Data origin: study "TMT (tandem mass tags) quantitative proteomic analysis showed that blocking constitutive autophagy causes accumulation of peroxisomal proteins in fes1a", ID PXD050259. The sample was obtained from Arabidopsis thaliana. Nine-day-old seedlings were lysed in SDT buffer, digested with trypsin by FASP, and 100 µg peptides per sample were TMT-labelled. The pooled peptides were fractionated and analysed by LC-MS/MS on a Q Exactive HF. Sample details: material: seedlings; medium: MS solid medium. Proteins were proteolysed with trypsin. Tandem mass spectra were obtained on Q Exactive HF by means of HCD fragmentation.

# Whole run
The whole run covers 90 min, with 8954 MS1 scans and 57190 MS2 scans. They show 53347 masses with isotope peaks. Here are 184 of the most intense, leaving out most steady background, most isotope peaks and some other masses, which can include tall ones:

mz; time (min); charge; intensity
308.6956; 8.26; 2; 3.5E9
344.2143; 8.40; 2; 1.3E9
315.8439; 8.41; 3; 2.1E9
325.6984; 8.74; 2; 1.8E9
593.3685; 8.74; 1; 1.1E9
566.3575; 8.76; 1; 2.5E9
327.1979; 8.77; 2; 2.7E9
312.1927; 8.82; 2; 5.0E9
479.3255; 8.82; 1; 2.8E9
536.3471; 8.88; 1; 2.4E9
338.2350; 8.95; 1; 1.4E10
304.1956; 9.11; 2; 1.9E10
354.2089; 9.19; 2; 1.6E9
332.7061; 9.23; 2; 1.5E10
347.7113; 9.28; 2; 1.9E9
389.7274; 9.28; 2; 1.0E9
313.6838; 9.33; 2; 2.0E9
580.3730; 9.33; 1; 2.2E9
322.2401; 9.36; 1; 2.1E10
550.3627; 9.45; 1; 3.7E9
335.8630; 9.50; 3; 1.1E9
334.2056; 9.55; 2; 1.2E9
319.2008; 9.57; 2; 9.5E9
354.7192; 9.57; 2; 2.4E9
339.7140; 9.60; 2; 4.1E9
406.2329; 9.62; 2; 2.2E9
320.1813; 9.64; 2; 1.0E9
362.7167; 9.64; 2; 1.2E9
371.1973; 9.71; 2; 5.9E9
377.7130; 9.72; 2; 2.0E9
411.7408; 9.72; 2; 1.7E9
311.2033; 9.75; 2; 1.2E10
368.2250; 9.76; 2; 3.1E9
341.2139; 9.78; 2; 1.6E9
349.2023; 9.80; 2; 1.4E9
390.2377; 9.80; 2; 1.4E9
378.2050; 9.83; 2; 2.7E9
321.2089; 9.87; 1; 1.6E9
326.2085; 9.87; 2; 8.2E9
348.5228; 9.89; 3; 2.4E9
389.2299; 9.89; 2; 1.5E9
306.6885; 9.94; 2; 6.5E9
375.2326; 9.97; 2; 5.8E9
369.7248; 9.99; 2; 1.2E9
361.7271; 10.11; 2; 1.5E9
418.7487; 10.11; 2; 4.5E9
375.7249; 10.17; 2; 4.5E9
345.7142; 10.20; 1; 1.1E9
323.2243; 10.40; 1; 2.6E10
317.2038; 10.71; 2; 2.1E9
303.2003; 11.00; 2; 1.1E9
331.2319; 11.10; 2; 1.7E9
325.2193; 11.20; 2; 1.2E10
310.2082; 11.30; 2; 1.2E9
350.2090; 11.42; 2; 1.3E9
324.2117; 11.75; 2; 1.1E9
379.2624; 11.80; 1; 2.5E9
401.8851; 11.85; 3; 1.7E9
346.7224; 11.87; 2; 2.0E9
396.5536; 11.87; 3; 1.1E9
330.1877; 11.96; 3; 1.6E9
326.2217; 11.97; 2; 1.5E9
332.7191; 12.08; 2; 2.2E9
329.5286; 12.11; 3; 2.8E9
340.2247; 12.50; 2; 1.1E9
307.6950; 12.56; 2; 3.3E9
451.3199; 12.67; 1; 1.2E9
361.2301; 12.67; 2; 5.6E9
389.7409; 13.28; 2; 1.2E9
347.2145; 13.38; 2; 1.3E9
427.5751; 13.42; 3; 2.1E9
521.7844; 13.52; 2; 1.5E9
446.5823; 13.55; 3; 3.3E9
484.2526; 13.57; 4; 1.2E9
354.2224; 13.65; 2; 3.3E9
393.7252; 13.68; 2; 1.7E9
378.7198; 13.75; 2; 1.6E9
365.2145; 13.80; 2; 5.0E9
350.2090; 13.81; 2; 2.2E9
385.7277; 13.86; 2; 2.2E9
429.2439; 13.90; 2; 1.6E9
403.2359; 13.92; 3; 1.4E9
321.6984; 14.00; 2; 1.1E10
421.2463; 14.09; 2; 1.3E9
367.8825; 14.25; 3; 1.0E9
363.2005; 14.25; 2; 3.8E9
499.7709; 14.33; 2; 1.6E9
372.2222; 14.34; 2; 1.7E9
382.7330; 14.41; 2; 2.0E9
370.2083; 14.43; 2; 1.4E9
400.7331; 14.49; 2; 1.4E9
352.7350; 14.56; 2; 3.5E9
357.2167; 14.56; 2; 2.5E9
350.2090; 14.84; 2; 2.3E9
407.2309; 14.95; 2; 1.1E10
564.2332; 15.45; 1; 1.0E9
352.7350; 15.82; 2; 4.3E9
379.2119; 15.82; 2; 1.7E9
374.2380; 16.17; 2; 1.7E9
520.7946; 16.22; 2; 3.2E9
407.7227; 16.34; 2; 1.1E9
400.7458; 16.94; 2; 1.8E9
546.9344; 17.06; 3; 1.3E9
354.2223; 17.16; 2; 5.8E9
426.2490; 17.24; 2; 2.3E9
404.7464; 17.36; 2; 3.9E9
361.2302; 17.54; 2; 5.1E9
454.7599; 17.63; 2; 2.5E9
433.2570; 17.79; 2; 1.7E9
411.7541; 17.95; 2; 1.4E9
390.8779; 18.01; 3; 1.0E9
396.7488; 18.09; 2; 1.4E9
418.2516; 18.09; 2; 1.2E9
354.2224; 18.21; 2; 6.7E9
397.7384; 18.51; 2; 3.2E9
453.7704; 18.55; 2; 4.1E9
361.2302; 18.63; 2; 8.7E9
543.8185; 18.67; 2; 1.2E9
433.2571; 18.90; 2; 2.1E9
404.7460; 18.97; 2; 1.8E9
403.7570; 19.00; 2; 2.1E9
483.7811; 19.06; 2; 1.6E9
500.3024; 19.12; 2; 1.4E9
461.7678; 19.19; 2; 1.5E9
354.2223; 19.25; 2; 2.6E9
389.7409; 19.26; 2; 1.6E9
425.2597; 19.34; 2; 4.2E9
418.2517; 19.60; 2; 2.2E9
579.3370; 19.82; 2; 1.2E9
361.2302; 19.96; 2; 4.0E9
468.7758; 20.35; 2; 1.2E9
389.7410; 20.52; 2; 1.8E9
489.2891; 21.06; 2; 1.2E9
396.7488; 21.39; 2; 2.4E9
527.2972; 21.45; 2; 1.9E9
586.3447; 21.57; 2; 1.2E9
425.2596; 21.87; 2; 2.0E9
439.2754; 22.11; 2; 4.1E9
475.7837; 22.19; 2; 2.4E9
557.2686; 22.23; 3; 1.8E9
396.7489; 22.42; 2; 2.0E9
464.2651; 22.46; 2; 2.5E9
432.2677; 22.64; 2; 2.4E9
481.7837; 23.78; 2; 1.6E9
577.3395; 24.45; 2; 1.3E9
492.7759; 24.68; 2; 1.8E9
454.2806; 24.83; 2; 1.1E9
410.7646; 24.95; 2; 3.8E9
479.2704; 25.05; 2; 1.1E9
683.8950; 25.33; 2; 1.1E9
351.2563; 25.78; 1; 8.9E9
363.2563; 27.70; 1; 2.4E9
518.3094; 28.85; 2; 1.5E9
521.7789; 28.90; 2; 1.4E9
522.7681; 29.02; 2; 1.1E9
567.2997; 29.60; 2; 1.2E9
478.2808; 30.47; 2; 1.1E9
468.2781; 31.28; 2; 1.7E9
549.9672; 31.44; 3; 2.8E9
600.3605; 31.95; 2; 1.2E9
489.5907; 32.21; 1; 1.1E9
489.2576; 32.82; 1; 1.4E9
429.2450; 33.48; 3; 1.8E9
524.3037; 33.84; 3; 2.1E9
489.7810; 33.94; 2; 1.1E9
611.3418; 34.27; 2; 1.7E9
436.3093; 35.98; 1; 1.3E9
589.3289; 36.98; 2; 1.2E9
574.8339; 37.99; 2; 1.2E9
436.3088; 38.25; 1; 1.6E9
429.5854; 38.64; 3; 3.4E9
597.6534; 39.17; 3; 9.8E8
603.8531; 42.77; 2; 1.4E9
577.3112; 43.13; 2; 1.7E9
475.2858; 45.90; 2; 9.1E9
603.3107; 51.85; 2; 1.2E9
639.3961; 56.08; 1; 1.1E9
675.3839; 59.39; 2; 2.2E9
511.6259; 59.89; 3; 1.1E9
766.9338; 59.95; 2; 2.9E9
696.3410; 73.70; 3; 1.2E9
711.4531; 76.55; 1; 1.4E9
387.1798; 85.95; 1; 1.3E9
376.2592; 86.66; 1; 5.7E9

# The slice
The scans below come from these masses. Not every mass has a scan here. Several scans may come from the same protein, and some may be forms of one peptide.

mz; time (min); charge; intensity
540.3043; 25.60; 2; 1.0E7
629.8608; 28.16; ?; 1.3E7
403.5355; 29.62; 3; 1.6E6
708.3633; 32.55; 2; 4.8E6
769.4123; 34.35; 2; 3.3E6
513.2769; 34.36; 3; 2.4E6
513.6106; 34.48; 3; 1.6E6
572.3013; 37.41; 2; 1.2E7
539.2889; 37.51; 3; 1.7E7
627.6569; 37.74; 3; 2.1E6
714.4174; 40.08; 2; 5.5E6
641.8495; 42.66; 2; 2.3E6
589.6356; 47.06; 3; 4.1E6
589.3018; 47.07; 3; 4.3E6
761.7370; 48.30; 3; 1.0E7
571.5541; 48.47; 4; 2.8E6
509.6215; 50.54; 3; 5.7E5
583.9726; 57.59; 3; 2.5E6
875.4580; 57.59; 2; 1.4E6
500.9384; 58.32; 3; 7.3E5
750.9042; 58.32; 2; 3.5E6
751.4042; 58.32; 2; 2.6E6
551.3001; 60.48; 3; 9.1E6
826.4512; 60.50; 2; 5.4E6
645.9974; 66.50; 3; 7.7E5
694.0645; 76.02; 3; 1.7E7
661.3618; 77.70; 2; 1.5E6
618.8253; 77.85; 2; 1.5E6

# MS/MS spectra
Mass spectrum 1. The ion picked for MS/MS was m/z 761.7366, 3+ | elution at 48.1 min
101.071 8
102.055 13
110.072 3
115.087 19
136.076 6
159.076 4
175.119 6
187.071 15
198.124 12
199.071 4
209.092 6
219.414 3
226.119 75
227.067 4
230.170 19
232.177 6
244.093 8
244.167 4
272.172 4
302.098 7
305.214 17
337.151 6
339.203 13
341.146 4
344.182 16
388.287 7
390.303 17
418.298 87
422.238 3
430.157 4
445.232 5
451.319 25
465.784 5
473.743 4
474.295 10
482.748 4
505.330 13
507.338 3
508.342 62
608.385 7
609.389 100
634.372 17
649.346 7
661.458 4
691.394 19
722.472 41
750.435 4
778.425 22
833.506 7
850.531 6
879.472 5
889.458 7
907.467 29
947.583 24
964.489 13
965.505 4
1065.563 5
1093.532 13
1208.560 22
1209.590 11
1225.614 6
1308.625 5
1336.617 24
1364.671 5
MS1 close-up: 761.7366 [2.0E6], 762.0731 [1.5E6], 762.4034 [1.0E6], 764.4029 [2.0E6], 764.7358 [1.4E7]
Match: [TMTpro]-ISEGSEGEDQPQITGK[TMTpro]
Assignment confidence: confident, 99%
Source protein: Enhancer of mRNA-decapping protein 4 (VCS, Q9LTT8)
What each peak is: y(1) at 451.319 | y(2) at 508.342 | y(3) at 609.389 | y(4) at 722.472 | y(5) at 850.531 | y(6) at 947.583 | y(6)²⁺ at 474.295 | b(1) at 418.298 | b(2) at 505.330 | b(3) at 634.372 | b(4) at 691.394 | b(5) at 778.425 | b(6) at 907.467 | b(7) at 964.489 | b(8) at 1093.532 | b(9) at 1208.560 | b(10) at 1336.617 | y(5)-NH3 at 833.506 | y(6)-NH3²⁺ at 465.784 | b(6)-H2O at 889.458 | a(1) at 390.303 | a(5) at 750.435 | a(6) at 879.472 | a(10) at 1308.625 | int. TG at 159.076 | int. EG at 187.071 | int. QP-CO at 198.124 | int. QP at 226.119 | int. DQ at 244.093 | int. GED at 302.098 | int. PQI at 339.203 | int. DQP at 341.146 | int. GEDQ at 430.157 | imm(Q) at 101.071 | imm(E) at 102.055 | intact tag at 305.214

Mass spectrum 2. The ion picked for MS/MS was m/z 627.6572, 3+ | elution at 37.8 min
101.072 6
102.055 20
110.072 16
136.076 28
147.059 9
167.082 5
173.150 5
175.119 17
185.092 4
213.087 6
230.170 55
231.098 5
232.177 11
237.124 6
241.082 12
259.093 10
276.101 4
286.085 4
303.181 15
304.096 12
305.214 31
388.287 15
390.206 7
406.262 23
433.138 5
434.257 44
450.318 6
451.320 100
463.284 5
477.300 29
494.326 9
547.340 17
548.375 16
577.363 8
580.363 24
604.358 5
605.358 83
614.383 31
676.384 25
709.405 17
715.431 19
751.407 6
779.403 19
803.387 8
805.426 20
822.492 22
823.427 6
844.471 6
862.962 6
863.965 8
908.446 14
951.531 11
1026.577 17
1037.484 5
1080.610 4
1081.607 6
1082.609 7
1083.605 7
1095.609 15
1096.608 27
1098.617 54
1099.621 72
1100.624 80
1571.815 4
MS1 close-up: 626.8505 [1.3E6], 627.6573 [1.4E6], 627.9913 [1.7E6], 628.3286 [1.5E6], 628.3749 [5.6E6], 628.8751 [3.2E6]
Match: [TMTpro]-AM[Oxidation]EQEQETYK[TMTpro]
Assignment confidence: tentative, 55%
Source protein: Rop guanine nucleotide exchange factor 11 (ROPGEF11, Q9M811), if the peptide is right
What each peak is: y(1) at 451.320 | y(2) at 614.383 | y(3) at 715.431 | y(4) at 844.471 | b(6) at 1037.484 | imm(Q) at 101.072 | imm(E) at 102.055 | imm(Y) at 136.076 | intact tag at 305.214

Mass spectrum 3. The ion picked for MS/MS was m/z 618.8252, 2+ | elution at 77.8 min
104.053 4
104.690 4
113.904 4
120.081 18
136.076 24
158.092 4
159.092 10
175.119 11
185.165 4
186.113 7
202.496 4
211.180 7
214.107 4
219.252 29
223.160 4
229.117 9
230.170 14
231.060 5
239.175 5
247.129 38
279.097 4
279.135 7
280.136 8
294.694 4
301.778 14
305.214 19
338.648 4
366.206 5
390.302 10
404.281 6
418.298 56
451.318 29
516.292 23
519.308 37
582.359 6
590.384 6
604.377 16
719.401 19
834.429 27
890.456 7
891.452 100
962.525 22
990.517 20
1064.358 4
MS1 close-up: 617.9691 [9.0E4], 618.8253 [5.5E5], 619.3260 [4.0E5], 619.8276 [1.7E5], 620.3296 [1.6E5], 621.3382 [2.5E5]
Match: unknown

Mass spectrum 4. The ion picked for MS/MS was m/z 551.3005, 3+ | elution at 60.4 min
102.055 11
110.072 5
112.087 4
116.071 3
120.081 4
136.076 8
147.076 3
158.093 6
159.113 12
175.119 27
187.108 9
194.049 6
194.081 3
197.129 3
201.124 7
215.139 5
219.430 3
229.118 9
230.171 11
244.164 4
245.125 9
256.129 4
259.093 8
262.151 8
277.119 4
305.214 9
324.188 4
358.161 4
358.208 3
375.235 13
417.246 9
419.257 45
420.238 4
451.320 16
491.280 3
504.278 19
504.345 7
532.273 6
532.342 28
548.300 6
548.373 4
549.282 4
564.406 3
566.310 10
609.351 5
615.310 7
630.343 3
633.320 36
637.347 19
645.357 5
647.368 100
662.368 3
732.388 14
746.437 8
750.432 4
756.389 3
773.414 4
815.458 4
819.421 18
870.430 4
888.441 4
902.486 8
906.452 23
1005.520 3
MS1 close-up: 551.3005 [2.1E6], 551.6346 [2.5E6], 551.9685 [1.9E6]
Match: [TMTpro]-NLDVSSVEEISR
Assignment confidence: confident, 99%
Source protein: Enhancer of mRNA-decapping protein 4 (VCS, Q9LTT8)
What each peak is: y(1) at 175.119 | y(2) at 262.151 | y(3) at 375.235 | y(4) at 504.278 | y(5) at 633.320 | y(6) at 732.388 | y(7) at 819.421 | y(8) at 906.452 | y(9) at 1005.520 | b(1) at 419.257 | b(2) at 532.342 | b(3) at 647.368 | b(4) at 746.437 | y(1)-NH3 at 158.093 | y(2)-NH3 at 245.125 | y(3)-NH3 at 358.208 | y(5)-H2O at 615.310 | y(8)-H2O at 888.441 | b(3)-NH3 at 630.343 | b(5)-H2O at 815.458 | b(6)-H2O at 902.486 | a(2) at 504.345 | int. VS-CO at 159.113 | int. VS at 187.108 | int. IS at 201.124 | int. LD at 229.118 | int. EE at 259.093 | int. VEE at 358.161 | imm(E) at 102.055 | imm(R-NH3) at 112.087 | intact tag at 305.214

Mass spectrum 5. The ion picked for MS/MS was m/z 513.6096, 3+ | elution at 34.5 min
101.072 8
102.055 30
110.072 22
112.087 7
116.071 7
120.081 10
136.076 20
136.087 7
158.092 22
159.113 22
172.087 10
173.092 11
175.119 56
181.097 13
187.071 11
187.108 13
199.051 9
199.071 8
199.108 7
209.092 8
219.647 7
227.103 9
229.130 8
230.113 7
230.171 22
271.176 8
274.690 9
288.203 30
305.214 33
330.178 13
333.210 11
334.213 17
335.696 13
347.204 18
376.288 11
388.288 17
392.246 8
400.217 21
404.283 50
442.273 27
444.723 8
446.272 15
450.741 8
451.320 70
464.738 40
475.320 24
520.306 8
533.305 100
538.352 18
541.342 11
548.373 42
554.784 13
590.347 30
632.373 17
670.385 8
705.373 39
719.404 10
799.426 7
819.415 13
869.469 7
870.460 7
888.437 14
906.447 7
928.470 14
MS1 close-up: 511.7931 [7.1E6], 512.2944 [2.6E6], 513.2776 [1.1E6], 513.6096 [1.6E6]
Match: [TMTpro]-VADDNSVSVTAR as its M+1 isotope
Assignment confidence: confident, 99%
Source protein: Alpha-amylase 3, chloroplastic (AMY3, Q94A41)
What each peak is: y(1) at 175.119 | y(3) at 347.204 | y(4) at 446.272 | y(5) at 533.305 | y(6) at 632.373 | y(7) at 719.404 | b(1) at 404.283 | b(2) at 475.320 | b(3) at 590.347 | b(4) at 705.373 | b(5) at 819.415 | b(6) at 906.447 | y(1)-NH3 at 158.092 | y(2)-NH3 at 229.130 | y(3)-NH3 at 330.178 | b(6)-H2O at 888.437 | a(1) at 376.288 | imm(R-NH3) at 112.087 | intact tag at 305.214

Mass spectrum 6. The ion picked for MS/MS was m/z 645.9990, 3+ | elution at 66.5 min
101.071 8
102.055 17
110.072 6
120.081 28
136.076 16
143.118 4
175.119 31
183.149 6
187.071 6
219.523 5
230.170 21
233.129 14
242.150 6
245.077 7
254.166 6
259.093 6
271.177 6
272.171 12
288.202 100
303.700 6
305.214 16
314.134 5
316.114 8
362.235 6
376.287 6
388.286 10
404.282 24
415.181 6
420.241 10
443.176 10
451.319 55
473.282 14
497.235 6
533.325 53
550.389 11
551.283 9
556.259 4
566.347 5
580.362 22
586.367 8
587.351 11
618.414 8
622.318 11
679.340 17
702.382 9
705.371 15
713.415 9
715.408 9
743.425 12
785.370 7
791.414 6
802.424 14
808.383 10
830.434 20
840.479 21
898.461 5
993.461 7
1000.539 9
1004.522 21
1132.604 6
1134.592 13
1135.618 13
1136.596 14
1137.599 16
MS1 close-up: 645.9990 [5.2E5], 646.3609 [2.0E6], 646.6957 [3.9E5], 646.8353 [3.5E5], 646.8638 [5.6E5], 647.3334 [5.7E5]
Match: [TMTpro]-DMAGEQGIDELGAVAR
Assignment confidence: confident, 99%
Source protein: Phytochrome B (PHYB, P14713)
What each peak is: y(1) at 175.119 | y(5) at 473.282 | y(6) at 586.367 | y(7) at 715.408 | y(8) at 830.434 | y(10) at 1000.539 | b(1) at 420.241 | b(2) at 551.283 | b(3) at 622.318 | b(4) at 679.340 | b(5) at 808.383 | b(7) at 993.461 | imm(Q) at 101.071 | imm(E) at 102.055 | intact tag at 305.214
Likely also present: [TMTpro]-GLDDIADIR [z=2] - y(2) at 288.202 | y(5) at 587.351 | y(6) at 702.382 | b(4) at 705.371 | b(7) at 1004.522

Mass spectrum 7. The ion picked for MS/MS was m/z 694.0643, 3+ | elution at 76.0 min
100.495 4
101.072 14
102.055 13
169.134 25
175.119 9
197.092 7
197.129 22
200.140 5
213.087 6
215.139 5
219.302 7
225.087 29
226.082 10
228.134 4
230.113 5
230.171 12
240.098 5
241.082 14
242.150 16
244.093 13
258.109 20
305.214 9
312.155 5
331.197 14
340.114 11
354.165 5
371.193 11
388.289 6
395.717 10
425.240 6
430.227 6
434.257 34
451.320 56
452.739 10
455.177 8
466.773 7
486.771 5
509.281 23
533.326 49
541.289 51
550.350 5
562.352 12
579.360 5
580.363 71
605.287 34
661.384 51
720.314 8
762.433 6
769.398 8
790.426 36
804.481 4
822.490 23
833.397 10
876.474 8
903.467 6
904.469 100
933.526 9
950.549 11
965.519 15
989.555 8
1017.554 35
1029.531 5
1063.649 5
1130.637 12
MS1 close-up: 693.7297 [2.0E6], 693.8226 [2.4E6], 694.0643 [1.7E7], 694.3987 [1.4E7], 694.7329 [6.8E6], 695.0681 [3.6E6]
Match: [TMTpro]-EVQENILQEIEK[TMTpro]
Assignment confidence: confident, 99%
Source protein: Alpha-amylase 3, chloroplastic (AMY3, Q94A41)
What each peak is: y(1) at 451.320 | y(2) at 580.363 | y(4) at 822.490 | y(5) at 950.549 | b(1) at 434.257 | b(2) at 533.326 | b(3) at 661.384 | b(4) at 790.426 | b(5) at 904.469 | b(6) at 1017.554 | b(7) at 1130.637 | y(2)-H2O at 562.352 | y(4)-H2O at 804.481 | y(5)-NH3 at 933.526 | y(5)-H2O²⁺ at 466.773 | a(4) at 762.433 | a(5) at 876.474 | a(6) at 989.555 | int. VQ-CO at 200.140 | int. EN-H2O at 226.082 | int. VQ at 228.134 | int. QE-CO at 230.113 | int. QE-H2O at 240.098 | int. LQ at 242.150 | int. EN at 244.093 | int. QE at 258.109 | int. LQE at 371.193 | imm(Q) at 101.072 | imm(E) at 102.055 | intact tag at 305.214

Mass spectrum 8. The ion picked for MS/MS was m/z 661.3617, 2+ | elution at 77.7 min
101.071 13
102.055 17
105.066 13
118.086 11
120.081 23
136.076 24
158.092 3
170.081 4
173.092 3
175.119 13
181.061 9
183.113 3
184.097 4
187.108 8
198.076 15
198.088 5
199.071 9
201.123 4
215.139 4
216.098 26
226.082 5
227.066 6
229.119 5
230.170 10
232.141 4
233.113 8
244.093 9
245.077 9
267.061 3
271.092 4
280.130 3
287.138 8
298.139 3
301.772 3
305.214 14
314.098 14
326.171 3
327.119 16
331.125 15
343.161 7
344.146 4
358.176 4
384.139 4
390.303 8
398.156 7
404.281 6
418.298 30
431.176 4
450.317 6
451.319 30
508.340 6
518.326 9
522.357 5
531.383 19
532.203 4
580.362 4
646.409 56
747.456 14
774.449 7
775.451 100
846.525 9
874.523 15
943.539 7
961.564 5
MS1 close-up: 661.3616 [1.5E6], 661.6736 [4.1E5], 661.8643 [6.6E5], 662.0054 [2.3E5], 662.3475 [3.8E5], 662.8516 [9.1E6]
Match: [TMTpro]-LLDEVSQDV
Assignment confidence: confident, 98%
Source protein: hypothetical protein (AT9943_LOCUS4276, A0A7G2E5K6)
What each peak is: y(1) at 118.086 | y(2) at 233.113 | b(1) at 418.298 | b(2) at 531.383 | b(3) at 646.409 | b(4) at 775.451 | b(5) at 874.523 | y(3)-H2O at 343.161 | y(3)-NH3 at 344.146 | y(4)-NH3 at 431.176 | b(6)-H2O at 943.539 | a(1) at 390.303 | a(4) at 747.456 | a(5) at 846.525 | int. SQD at 331.125 | imm(Q) at 101.071 | imm(E) at 102.055 | intact tag at 305.214

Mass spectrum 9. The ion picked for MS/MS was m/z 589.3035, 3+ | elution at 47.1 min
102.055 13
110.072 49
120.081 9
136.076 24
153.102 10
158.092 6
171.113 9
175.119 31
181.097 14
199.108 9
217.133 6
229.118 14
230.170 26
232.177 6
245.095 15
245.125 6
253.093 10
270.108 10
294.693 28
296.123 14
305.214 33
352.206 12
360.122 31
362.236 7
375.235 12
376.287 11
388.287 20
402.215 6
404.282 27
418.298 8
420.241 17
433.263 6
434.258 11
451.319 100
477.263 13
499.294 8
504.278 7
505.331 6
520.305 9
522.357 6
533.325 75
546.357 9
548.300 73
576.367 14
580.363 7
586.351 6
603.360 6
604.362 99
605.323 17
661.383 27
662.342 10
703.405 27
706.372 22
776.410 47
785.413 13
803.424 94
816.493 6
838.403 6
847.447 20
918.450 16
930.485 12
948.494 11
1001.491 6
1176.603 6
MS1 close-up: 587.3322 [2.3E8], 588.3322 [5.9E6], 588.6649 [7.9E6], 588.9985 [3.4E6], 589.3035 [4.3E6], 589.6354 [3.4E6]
Match: [TMTpro]-VEAPM[Oxidation]DPTTELSR
Assignment confidence: confident, 99%
Source protein: Enhancer of mRNA-decapping protein 4 (VCS, Q9LTT8) (or a close relative)
What each peak is: y(1) at 175.119 | y(3) at 375.235 | y(4) at 504.278 | y(5) at 605.323 | y(6) at 706.372 | y(7) at 803.424 | y(7)²⁺ at 402.215 | y(8) at 918.450 | b(1) at 404.282 | b(2) at 533.325 | b(3) at 604.362 | y(1)-NH3 at 158.092 | y(2)-NH3 at 245.125 | y(7)-H2O at 785.413 | y(9)-CH4SO at 1001.491 | b(3)-H2O at 586.351 | a(1) at 376.287 | a(2) at 505.331 | a(3) at 576.367 | int. PM[Oxidation]D at 360.122 | imm(E) at 102.055 | intact tag at 305.214
Likely also present: [TMTpro]-DGAIDATIDHK[TMTpro] [z=3] - y(1) at 451.319 | b(2) at 477.263 | b(3) at 548.300 | b(4) at 661.383 | y(3) at 703.405 | b(5) at 776.410 | y(4) at 816.493 | b(6) at 847.447 | b(7) at 948.494 | b(9) at 1176.603

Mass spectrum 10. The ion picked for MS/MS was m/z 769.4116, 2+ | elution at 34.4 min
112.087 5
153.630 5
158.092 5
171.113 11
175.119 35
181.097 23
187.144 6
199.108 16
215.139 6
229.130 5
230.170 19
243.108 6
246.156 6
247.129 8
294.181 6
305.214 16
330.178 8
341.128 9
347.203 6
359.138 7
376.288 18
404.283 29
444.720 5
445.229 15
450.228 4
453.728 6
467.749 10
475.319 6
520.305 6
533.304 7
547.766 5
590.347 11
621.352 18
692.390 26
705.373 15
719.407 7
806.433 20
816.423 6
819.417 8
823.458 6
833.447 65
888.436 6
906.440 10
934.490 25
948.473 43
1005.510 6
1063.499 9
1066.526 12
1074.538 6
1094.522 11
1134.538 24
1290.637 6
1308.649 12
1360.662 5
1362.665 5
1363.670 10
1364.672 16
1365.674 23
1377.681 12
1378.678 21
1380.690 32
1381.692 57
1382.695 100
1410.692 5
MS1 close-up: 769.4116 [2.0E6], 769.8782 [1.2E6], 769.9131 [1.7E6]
Match: [TMTpro]-VADDNSVSVTAR
Assignment confidence: confident, 99%
Source protein: Alpha-amylase 3, chloroplastic (AMY3, Q94A41)
What each peak is: y(1) at 175.119 | y(2) at 246.156 | y(3) at 347.203 | y(5) at 533.304 | y(7) at 719.407 | y(8) at 833.447 | y(9) at 948.473 | y(10) at 1063.499 | y(11) at 1134.538 | b(1) at 404.283 | b(2) at 475.319 | b(3) at 590.347 | b(4) at 705.373 | b(5) at 819.417 | b(6) at 906.440 | b(7) at 1005.510 | y(1)-NH3 at 158.092 | y(2)-NH3 at 229.130 | y(3)-NH3 at 330.178 | y(8)-NH3 at 816.423 | b(6)-H2O at 888.436 | b(8)-H2O at 1074.538 | a(1) at 376.288 | imm(R-NH3) at 112.087 | intact tag at 305.214

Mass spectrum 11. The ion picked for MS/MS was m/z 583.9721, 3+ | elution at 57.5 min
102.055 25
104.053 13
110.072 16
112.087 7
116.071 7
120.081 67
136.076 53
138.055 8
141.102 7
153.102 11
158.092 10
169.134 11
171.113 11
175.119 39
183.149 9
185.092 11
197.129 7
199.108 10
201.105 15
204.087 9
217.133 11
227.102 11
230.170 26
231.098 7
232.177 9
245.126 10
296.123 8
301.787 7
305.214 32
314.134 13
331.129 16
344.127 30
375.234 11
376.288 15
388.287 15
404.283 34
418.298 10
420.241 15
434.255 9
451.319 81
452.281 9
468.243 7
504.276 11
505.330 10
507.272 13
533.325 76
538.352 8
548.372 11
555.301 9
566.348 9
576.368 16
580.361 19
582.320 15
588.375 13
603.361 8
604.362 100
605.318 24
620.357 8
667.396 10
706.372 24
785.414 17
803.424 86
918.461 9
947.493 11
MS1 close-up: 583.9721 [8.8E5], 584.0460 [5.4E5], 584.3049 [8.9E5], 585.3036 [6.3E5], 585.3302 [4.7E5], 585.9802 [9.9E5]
Against scan 9, the neutral mass is about 15.99 Da lighter. The peaks in common include that scan's b(1), b(2), b(3), y(1), y(3), y(4), y(6) and y(7).
Match: [TMTpro]-VEAPMDPTTELSR
Assignment confidence: confident, 99%
Source protein: Enhancer of mRNA-decapping protein 4 (VCS, Q9LTT8) (or a close relative)
What each peak is: y(1) at 175.119 | y(3) at 375.234 | y(4) at 504.276 | y(6) at 706.372 | y(7) at 803.424 | b(1) at 404.283 | b(2) at 533.325 | b(3) at 604.362 | y(1)-NH3 at 158.092 | y(2)-NH3 at 245.126 | y(7)-H2O at 785.414 | a(1) at 376.288 | a(2) at 505.330 | a(3) at 576.368 | int. PT-CO at 171.113 | int. PT at 199.108 | int. TE at 231.098 | int. DPT-H2O at 296.123 | int. DPT at 314.134 | int. PMD at 344.127 | imm(E) at 102.055 | imm(M) at 104.053 | imm(R-NH3) at 112.087 | intact tag at 305.214

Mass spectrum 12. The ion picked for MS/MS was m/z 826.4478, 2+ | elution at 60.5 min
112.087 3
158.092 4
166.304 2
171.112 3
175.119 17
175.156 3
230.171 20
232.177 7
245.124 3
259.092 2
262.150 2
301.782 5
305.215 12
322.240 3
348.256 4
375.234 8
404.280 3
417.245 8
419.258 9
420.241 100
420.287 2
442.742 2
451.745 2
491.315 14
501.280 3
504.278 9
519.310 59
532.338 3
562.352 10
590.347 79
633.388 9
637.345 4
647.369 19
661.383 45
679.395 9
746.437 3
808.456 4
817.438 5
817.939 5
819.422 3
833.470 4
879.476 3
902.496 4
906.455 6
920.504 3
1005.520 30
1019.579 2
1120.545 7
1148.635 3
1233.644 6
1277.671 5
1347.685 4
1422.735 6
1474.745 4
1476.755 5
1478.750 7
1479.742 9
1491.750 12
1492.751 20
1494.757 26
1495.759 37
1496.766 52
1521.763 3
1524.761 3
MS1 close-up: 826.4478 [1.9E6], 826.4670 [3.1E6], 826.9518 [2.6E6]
The same neutral mass as scan 4, at another charge and at about the same time. Recurring here: scan 4's b(4), y(1), y(2), y(3), y(4), y(7), y(8) and y(9).
Match: [TMTpro]-NLDVSSVEEISR
Assignment confidence: confident, 99%
Source protein: Enhancer of mRNA-decapping protein 4 (VCS, Q9LTT8)
What each peak is: y(1) at 175.119 | y(2) at 262.150 | y(3) at 375.234 | y(4) at 504.278 | y(7) at 819.422 | y(8) at 906.455 | y(9) at 1005.520 | y(10) at 1120.545 | y(11) at 1233.644 | b(1) at 419.258 | b(2) at 532.338 | b(3) at 647.369 | b(4) at 746.437 | b(5) at 833.470 | b(6) at 920.504 | b(7) at 1019.579 | b(9) at 1277.671 | y(1)-NH3 at 158.092 | y(2)-NH3 at 245.124 | b(6)-H2O at 902.496 | precursor-H2O²⁺ at 817.438 | precursor-NH3²⁺ at 817.939 | imm(R-NH3) at 112.087 | intact tag at 305.215

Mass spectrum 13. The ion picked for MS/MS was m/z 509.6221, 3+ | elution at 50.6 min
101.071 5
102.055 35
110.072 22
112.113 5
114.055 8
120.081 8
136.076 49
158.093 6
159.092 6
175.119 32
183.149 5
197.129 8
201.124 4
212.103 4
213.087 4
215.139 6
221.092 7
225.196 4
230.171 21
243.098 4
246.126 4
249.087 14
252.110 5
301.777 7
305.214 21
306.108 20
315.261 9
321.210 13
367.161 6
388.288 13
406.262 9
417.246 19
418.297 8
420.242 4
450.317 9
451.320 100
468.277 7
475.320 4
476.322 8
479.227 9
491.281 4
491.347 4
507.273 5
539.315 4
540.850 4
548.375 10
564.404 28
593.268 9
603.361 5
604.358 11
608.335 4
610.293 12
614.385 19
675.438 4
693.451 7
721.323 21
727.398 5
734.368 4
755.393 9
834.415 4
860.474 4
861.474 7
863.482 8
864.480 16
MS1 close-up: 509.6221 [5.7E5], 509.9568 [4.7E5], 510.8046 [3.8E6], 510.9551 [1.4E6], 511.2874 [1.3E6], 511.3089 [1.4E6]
Match: [Acetyl]-AEVHNQLEIK[TMTpro]
Assignment confidence: confident, 99%
Source protein: Membrane-anchored ubiquitin-fold protein 1 (MUB1, Q9MAB9)
What each peak is: y(1) at 451.320 | y(2) at 564.404 | y(3) at 693.451 | b(1) at 114.055 | b(2) at 243.098 | b(4) at 479.227 | b(5) at 593.268 | b(6) at 721.323 | b(7) at 834.415 | y(3)-H2O at 675.438 | imm(Q) at 101.071 | imm(E) at 102.055 | imm(H) at 110.072 | intact tag at 305.214

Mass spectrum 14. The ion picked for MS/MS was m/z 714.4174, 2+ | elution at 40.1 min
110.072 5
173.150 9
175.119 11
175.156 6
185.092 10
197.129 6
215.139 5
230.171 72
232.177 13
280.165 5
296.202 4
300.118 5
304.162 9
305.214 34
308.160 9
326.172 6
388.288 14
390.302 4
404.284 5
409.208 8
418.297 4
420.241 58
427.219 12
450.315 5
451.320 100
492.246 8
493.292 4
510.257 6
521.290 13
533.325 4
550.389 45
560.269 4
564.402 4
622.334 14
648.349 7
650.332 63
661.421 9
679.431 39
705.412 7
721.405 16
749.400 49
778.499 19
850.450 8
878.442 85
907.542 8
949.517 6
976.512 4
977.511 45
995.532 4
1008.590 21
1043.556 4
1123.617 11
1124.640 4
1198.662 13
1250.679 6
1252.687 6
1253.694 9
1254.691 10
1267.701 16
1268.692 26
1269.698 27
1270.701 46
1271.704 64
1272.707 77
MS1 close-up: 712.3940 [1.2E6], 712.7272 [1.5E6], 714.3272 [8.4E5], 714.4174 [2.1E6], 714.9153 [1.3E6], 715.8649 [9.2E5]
Match: [TMTpro]-DTEVEVK[TMTpro]
Assignment confidence: confident, 99%
Source protein: Enhancer of mRNA-decapping protein 4 (VCS, Q9LTT8)
What each peak is: y(1) at 451.320 | y(2) at 550.389 | y(3) at 679.431 | y(4) at 778.499 | y(5) at 907.542 | y(6) at 1008.590 | b(1) at 420.241 | b(2) at 521.290 | b(3) at 650.332 | b(4) at 749.400 | b(5) at 878.442 | b(6) at 977.511 | y(3)-H2O at 661.421 | a(2) at 493.292 | a(3) at 622.334 | a(4) at 721.405 | a(5) at 850.450 | a(6) at 949.517 | precursor-H2O²⁺ at 705.412 | intact tag at 305.214

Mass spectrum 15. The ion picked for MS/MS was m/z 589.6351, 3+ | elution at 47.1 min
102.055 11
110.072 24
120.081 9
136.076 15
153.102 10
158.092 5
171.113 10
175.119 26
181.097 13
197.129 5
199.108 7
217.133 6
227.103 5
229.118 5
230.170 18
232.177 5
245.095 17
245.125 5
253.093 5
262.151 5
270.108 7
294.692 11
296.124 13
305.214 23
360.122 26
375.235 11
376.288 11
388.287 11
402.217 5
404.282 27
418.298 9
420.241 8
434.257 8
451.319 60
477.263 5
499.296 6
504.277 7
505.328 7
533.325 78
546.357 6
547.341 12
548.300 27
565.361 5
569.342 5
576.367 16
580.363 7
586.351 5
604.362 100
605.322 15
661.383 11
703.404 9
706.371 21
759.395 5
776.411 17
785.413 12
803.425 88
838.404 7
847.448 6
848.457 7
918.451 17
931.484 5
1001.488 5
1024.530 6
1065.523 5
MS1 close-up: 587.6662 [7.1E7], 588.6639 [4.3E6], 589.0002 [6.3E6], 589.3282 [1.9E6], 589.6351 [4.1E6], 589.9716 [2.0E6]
Match: [TMTpro]-VEAPM[Oxidation]DPTTELSR as its M+1 isotope
Assignment confidence: confident, 99%
Source protein: Enhancer of mRNA-decapping protein 4 (VCS, Q9LTT8) (or a close relative)
What each peak is: y(1) at 175.119 | y(2) at 262.151 | y(3) at 375.235 | y(4) at 504.277 | y(5) at 605.322 | y(6) at 706.371 | y(7) at 803.425 | y(7)²⁺ at 402.217 | y(8) at 918.451 | b(1) at 404.282 | b(2) at 533.325 | b(3) at 604.362 | b(5) at 848.457 | y(1)-NH3 at 158.092 | y(2)-NH3 at 245.125 | y(7)-H2O at 785.413 | y(9)-CH4SO at 1001.488 | b(3)-H2O at 586.351 | a(1) at 376.288 | a(2) at 505.328 | a(3) at 576.367 | int. PT-CO at 171.113 | int. PT-H2O at 181.097 | int. PT at 199.108 | int. PM[Oxidation] at 245.095 | int. PM[Oxidation]D at 360.122 | imm(E) at 102.055 | intact tag at 305.214

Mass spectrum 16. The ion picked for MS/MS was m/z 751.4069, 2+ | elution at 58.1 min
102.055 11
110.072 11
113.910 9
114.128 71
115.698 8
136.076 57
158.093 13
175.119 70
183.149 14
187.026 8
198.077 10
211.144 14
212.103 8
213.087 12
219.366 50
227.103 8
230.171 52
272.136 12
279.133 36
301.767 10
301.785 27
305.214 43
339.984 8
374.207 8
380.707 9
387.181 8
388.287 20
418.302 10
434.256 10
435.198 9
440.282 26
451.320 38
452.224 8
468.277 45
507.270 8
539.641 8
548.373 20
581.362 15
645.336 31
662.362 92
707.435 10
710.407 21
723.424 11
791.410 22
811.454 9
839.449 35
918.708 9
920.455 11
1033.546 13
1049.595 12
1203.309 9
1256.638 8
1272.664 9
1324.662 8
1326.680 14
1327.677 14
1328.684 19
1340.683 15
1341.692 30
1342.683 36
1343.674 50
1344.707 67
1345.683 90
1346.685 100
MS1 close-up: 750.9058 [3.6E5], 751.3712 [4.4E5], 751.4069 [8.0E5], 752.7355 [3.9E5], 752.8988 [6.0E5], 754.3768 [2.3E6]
Match: [TMTpro]-YIEEPLYNR as its M+1 isotope
Assignment confidence: confident, 99%
Source protein: hypothetical protein (AT9943_LOCUS4276, A0A7G2E5K6)
What each peak is: y(1) at 175.119 | y(3) at 452.224 | y(5) at 662.362 | y(6) at 791.410 | y(7) at 920.455 | y(8) at 1033.546 | b(1) at 468.277 | b(2) at 581.362 | b(3) at 710.407 | b(4) at 839.449 | b(6) at 1049.595 | b(8) at 1326.680 | y(1)-NH3 at 158.093 | y(2)-NH3 at 272.136 | y(3)-NH3 at 435.198 | y(5)-NH3 at 645.336 | a(1) at 440.282 | a(4) at 811.454 | int. PLY at 374.207 | imm(E) at 102.055 | imm(Y) at 136.076 | intact tag at 305.214 | b(8) M+1 at 1327.677 | b(8) M+2 at 1328.684

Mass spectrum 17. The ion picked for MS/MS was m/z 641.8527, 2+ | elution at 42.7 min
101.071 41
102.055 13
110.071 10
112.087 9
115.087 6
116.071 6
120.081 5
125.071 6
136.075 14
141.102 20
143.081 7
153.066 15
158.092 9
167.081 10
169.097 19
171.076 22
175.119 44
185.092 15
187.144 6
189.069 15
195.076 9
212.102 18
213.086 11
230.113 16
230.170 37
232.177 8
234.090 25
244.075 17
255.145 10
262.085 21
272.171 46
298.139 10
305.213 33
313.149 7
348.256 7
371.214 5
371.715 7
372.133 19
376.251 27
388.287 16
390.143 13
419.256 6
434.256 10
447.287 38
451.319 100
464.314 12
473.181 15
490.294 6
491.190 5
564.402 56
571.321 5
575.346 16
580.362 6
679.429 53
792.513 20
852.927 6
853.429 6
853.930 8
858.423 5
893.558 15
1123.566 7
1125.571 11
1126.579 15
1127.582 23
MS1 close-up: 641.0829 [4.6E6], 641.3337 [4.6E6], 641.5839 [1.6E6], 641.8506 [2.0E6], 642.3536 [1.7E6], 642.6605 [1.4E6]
Match: C[Carbamidomethyl]TQTLDLK[TMTpro]
Assignment confidence: confident, 99%
Source protein: Enhancer of mRNA-decapping protein 4 (VCS, Q9LTT8) (or a close relative)
What each peak is: y(1) at 451.319 | y(2) at 564.402 | y(3) at 679.429 | y(4) at 792.513 | y(5) at 893.558 | y(5)²⁺ at 447.287 | b(2) at 262.085 | b(3) at 390.143 | b(4) at 491.190 | b(2)-H2O at 244.075 | b(3)-H2O at 372.133 | b(4)-H2O at 473.181 | a(2) at 234.090 | imm(Q) at 101.071 | intact tag at 305.213

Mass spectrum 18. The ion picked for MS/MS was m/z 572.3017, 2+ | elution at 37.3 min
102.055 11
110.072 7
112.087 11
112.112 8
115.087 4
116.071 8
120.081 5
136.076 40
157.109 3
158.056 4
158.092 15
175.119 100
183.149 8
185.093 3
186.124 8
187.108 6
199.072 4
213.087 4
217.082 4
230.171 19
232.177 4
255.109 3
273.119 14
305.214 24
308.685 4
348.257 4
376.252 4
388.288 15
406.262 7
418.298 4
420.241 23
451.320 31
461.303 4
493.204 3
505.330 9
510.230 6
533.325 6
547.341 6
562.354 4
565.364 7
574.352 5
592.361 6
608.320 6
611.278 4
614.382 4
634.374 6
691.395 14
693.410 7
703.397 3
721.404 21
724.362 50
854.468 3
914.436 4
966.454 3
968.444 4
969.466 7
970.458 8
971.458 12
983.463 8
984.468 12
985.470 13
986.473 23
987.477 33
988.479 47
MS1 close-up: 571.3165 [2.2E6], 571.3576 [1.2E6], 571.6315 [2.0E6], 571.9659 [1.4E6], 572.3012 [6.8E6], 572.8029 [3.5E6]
Match: [TMTpro]-DLTGYDR
Assignment confidence: confident, 99%
Source protein: Phytochrome B (PHYB, P14713) (or a close relative)
What each peak is: y(1) at 175.119 | y(4) at 510.230 | y(5) at 611.278 | y(6) at 724.362 | b(1) at 420.241 | b(2) at 533.325 | b(3) at 634.374 | b(4) at 691.395 | y(1)-H2O at 157.109 | y(1)-NH3 at 158.092 | y(2)-NH3 at 273.119 | y(4)-NH3 at 493.204 | a(2) at 505.330 | imm(R-NH3) at 112.087 | imm(Y) at 136.076 | intact tag at 305.214

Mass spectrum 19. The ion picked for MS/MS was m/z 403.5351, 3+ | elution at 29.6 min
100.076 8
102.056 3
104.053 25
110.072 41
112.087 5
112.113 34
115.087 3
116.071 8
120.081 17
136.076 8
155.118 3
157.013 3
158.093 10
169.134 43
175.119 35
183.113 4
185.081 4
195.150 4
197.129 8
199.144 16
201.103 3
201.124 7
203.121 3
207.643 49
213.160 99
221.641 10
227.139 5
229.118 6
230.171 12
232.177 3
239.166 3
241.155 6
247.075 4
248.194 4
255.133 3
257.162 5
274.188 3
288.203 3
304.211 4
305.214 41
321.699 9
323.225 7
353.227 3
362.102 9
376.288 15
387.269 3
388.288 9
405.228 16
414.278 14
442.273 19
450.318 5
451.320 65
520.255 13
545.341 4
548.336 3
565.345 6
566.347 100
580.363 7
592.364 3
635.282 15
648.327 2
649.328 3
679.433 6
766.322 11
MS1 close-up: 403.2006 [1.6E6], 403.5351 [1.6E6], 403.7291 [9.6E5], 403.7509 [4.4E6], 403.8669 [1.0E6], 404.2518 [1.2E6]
Match: [TMTpro]-HMDDMVR as its M+1 isotope
Assignment confidence: confident, 99%
Source protein: hypothetical protein (AT9943_LOCUS16536, A0A7G2F559)
What each peak is: y(1) at 175.119 | y(2) at 274.188 | y(3) at 405.228 | y(4) at 520.255 | y(5) at 635.282 | y(6) at 766.322 | b(1) at 442.273 | b(1)²⁺ at 221.641 | y(1)-NH3 at 158.093 | y(2)-NH3 at 257.162 | a(1) at 414.278 | int. MDD at 362.102 | imm(M) at 104.053 | imm(H) at 110.072 | imm(R-NH3) at 112.087 | intact tag at 305.214

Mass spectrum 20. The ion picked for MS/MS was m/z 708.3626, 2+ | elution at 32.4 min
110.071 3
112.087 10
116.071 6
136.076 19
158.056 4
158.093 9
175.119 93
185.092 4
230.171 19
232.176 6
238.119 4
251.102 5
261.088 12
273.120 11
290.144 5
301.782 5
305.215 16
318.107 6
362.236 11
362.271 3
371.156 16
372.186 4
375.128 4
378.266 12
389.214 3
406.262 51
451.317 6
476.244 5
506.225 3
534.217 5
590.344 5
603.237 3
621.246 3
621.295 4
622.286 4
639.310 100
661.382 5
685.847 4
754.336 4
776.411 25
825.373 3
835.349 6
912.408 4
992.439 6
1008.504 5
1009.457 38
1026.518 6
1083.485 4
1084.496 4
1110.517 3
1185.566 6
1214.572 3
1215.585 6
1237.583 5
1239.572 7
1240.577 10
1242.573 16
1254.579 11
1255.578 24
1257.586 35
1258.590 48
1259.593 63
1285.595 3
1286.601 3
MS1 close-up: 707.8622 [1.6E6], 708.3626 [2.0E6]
Match: [TMTpro]-TPSADYSVDR as its M+1 isotope
Assignment confidence: confident, 99%
Source protein: Enhancer of mRNA-decapping protein 4 (VCS, Q9LTT8)
What each peak is: y(1) at 175.119 | y(2) at 290.144 | y(3) at 389.214 | y(4) at 476.244 | y(5) at 639.310 | y(6) at 754.336 | y(7) at 825.373 | y(8) at 912.408 | y(9) at 1009.457 | b(1) at 406.262 | b(3) at 590.344 | b(4) at 661.382 | b(5) at 776.411 | y(1)-NH3 at 158.093 | y(2)-NH3 at 273.120 | y(3)-NH3 at 372.186 | y(5)-H2O at 621.295 | y(5)-NH3 at 622.286 | y(9)-NH3 at 992.439 | b(7)-H2O at 1008.504 | a(1) at 378.266 | int. PS at 185.092 | int. YS at 251.102 | int. PSAD at 371.156 | int. PSADY at 534.217 | imm(R-NH3) at 112.087 | imm(Y) at 136.076 | intact tag at 305.215

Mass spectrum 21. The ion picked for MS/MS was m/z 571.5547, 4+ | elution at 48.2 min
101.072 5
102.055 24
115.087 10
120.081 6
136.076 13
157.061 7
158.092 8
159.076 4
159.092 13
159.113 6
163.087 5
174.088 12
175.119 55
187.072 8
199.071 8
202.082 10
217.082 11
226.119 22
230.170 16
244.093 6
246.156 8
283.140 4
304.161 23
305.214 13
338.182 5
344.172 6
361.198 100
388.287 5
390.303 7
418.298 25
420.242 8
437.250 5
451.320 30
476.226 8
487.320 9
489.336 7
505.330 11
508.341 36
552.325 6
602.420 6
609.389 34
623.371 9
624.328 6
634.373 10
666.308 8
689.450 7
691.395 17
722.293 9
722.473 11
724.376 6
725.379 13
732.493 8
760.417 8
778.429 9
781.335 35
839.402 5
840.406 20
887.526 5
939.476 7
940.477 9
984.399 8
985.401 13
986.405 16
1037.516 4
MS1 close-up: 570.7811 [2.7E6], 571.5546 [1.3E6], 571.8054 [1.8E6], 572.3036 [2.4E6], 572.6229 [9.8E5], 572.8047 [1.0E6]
Same neutral mass as scan 1, in a different charge state and at about the same time. Shared peaks include scan 1's b(2), b(3), b(4), b(5), y(1), y(2), y(3) and y(4).
Match: [TMTpro]-ISEGSEGEDQPQITGK[TMTpro]
Assignment confidence: confident, 99%
Source protein: Enhancer of mRNA-decapping protein 4 (VCS, Q9LTT8)
What each peak is: y(1) at 451.320 | y(2) at 508.341 | y(3) at 609.389 | y(4) at 722.473 | b(1) at 418.298 | b(2) at 505.330 | b(3) at 634.373 | b(4) at 691.395 | b(5) at 778.429 | b(2)-H2O at 487.320 | b(5)-H2O at 760.417 | a(1) at 390.303 | imm(Q) at 101.072 | imm(E) at 102.055 | intact tag at 305.214

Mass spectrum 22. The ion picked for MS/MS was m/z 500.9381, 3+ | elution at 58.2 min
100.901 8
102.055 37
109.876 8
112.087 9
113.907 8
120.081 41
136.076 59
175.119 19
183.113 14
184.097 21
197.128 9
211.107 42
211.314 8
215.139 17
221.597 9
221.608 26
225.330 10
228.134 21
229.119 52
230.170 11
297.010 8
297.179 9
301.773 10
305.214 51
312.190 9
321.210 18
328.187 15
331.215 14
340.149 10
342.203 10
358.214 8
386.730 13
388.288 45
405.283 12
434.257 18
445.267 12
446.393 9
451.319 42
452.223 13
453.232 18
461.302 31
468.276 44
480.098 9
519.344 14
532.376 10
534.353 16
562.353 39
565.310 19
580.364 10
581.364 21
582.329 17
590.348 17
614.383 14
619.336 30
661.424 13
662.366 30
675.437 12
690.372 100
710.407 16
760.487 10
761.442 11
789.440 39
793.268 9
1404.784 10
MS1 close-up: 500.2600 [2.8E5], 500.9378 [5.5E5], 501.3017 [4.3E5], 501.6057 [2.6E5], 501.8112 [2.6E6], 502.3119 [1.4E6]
Match: [TMTpro]-YIEEPLYNR
Assignment confidence: fairly confident, 90%
Source protein: hypothetical protein (AT9943_LOCUS4276, A0A7G2E5K6)
What each peak is: y(1) at 175.119 | y(3) at 452.223 | y(4) at 565.310 | y(5) at 662.366 | b(1) at 468.276 | b(2) at 581.364 | b(3) at 710.407 | imm(E) at 102.055 | imm(R-NH3) at 112.087 | imm(Y) at 136.076 | intact tag at 305.214

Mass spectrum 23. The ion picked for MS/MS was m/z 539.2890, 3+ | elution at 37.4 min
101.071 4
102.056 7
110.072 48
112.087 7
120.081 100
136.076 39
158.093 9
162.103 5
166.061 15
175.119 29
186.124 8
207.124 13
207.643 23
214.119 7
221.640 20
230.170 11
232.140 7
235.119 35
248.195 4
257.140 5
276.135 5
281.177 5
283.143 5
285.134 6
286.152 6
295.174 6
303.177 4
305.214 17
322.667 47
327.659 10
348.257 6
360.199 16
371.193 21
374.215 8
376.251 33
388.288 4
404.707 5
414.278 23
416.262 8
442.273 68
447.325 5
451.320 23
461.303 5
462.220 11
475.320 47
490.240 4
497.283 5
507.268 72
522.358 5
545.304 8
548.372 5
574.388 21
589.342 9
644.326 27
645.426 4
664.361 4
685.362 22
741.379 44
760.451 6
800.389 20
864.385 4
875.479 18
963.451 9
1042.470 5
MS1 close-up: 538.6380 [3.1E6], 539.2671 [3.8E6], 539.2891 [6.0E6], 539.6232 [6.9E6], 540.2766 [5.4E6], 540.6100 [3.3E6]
Match: [TMTpro]-AVVADDPHFQGR
Assignment confidence: confident, 99%
Source protein: Alpha-amylase 3, chloroplastic (AMY3, Q94A41)
What each peak is: y(1) at 175.119 | y(2) at 232.140 | y(3) at 360.199 | y(4) at 507.268 | y(5) at 644.326 | y(5)²⁺ at 322.667 | y(6) at 741.379 | y(6)²⁺ at 371.193 | y(9) at 1042.470 | b(1) at 376.251 | b(2) at 475.320 | b(3) at 574.388 | b(4) at 645.426 | b(5) at 760.451 | b(6) at 875.479 | y(1)-NH3 at 158.093 | y(4)-NH3 at 490.240 | a(1) at 348.257 | a(2) at 447.325 | int. PH-CO at 207.124 | int. PH at 235.119 | int. HF-CO at 257.140 | int. FQ at 276.135 | int. HF at 285.134 | imm(Q) at 101.071 | imm(H) at 110.072 | imm(R-NH3) at 112.087 | imm(F) at 120.081 | intact tag at 305.214

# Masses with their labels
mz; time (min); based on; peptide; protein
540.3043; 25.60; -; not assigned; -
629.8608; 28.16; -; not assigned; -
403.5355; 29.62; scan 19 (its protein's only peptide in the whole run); [TMTpro]-HMDDMVR as its M+1 isotope; hypothetical protein (A0A7G2F559) (rests on one peptide)
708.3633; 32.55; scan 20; [TMTpro]-TPSADYSVDR as its M+1 isotope; VCS
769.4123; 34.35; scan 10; [TMTpro]-VADDNSVSVTAR; AMY3
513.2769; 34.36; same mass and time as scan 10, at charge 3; [TMTpro]-VADDNSVSVTAR; AMY3
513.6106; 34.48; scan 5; [TMTpro]-VADDNSVSVTAR as its M+1 isotope; AMY3
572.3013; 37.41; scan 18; [TMTpro]-DLTGYDR; PHYB (or a close relative)
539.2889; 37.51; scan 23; [TMTpro]-AVVADDPHFQGR; AMY3
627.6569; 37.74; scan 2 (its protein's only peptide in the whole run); [TMTpro]-AM[Oxidation]EQEQETYK[TMTpro] (uncertain); ROPGEF11, if the peptide is right (rests on one peptide)
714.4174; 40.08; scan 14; [TMTpro]-DTEVEVK[TMTpro]; VCS
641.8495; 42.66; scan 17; C[Carbamidomethyl]TQTLDLK[TMTpro]; VCS (or a close relative)
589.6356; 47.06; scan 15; [TMTpro]-VEAPM[Oxidation]DPTTELSR as its M+1 isotope; VCS (or a close relative)
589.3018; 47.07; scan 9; [TMTpro]-VEAPM[Oxidation]DPTTELSR; VCS (or a close relative)
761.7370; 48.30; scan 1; [TMTpro]-ISEGSEGEDQPQITGK[TMTpro]; VCS
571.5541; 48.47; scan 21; [TMTpro]-ISEGSEGEDQPQITGK[TMTpro]; VCS
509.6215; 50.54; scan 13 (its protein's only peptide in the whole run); [Acetyl]-AEVHNQLEIK[TMTpro]; MUB1 (rests on one peptide)
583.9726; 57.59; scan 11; [TMTpro]-VEAPMDPTTELSR; VCS (or a close relative)
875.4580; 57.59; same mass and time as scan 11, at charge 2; [TMTpro]-VEAPMDPTTELSR; VCS (or a close relative)
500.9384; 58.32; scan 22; [TMTpro]-YIEEPLYNR; hypothetical protein (A0A7G2E5K6)
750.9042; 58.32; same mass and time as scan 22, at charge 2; [TMTpro]-YIEEPLYNR; hypothetical protein (A0A7G2E5K6)
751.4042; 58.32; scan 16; [TMTpro]-YIEEPLYNR as its M+1 isotope; hypothetical protein (A0A7G2E5K6)
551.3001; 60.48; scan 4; [TMTpro]-NLDVSSVEEISR; VCS
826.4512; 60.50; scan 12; [TMTpro]-NLDVSSVEEISR; VCS
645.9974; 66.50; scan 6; [TMTpro]-DMAGEQGIDELGAVAR; PHYB
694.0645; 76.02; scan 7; [TMTpro]-EVQENILQEIEK[TMTpro]; AMY3
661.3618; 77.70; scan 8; [TMTpro]-LLDEVSQDV; hypothetical protein (A0A7G2E5K6)
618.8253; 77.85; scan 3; not assigned; -

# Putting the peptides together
- Scans 1, 4, 9, 11, 12, 14, 15, 17, 20 and 21: 6 peptides of Enhancer of mRNA-decapping protein 4 (VCS, Q9LTT8). These scans cover residues 267-282, 452-459, 690-699, 708-719, 785-791 and 1204-1216 of its 1344 residues. 2 of the peptides could also come from a close relative.
- Scans 5, 7, 10 and 23: 3 peptides of Alpha-amylase 3, chloroplastic (AMY3, Q94A41). These scans cover residues 272-283, 443-454 and 610-621 of its 887 residues.
- Scans 6 and 18: 2 peptides of Phytochrome B (PHYB, P14713). These scans cover residues 266-272 and 639-654 of its 1172 residues. 1 of the peptides could also come from a close relative.
- Scans 8, 16 and 22: 2 peptides of hypothetical protein (AT9943_LOCUS4276, A0A7G2E5K6). These scans cover residues 381-389 and 844-852 of its 852 residues.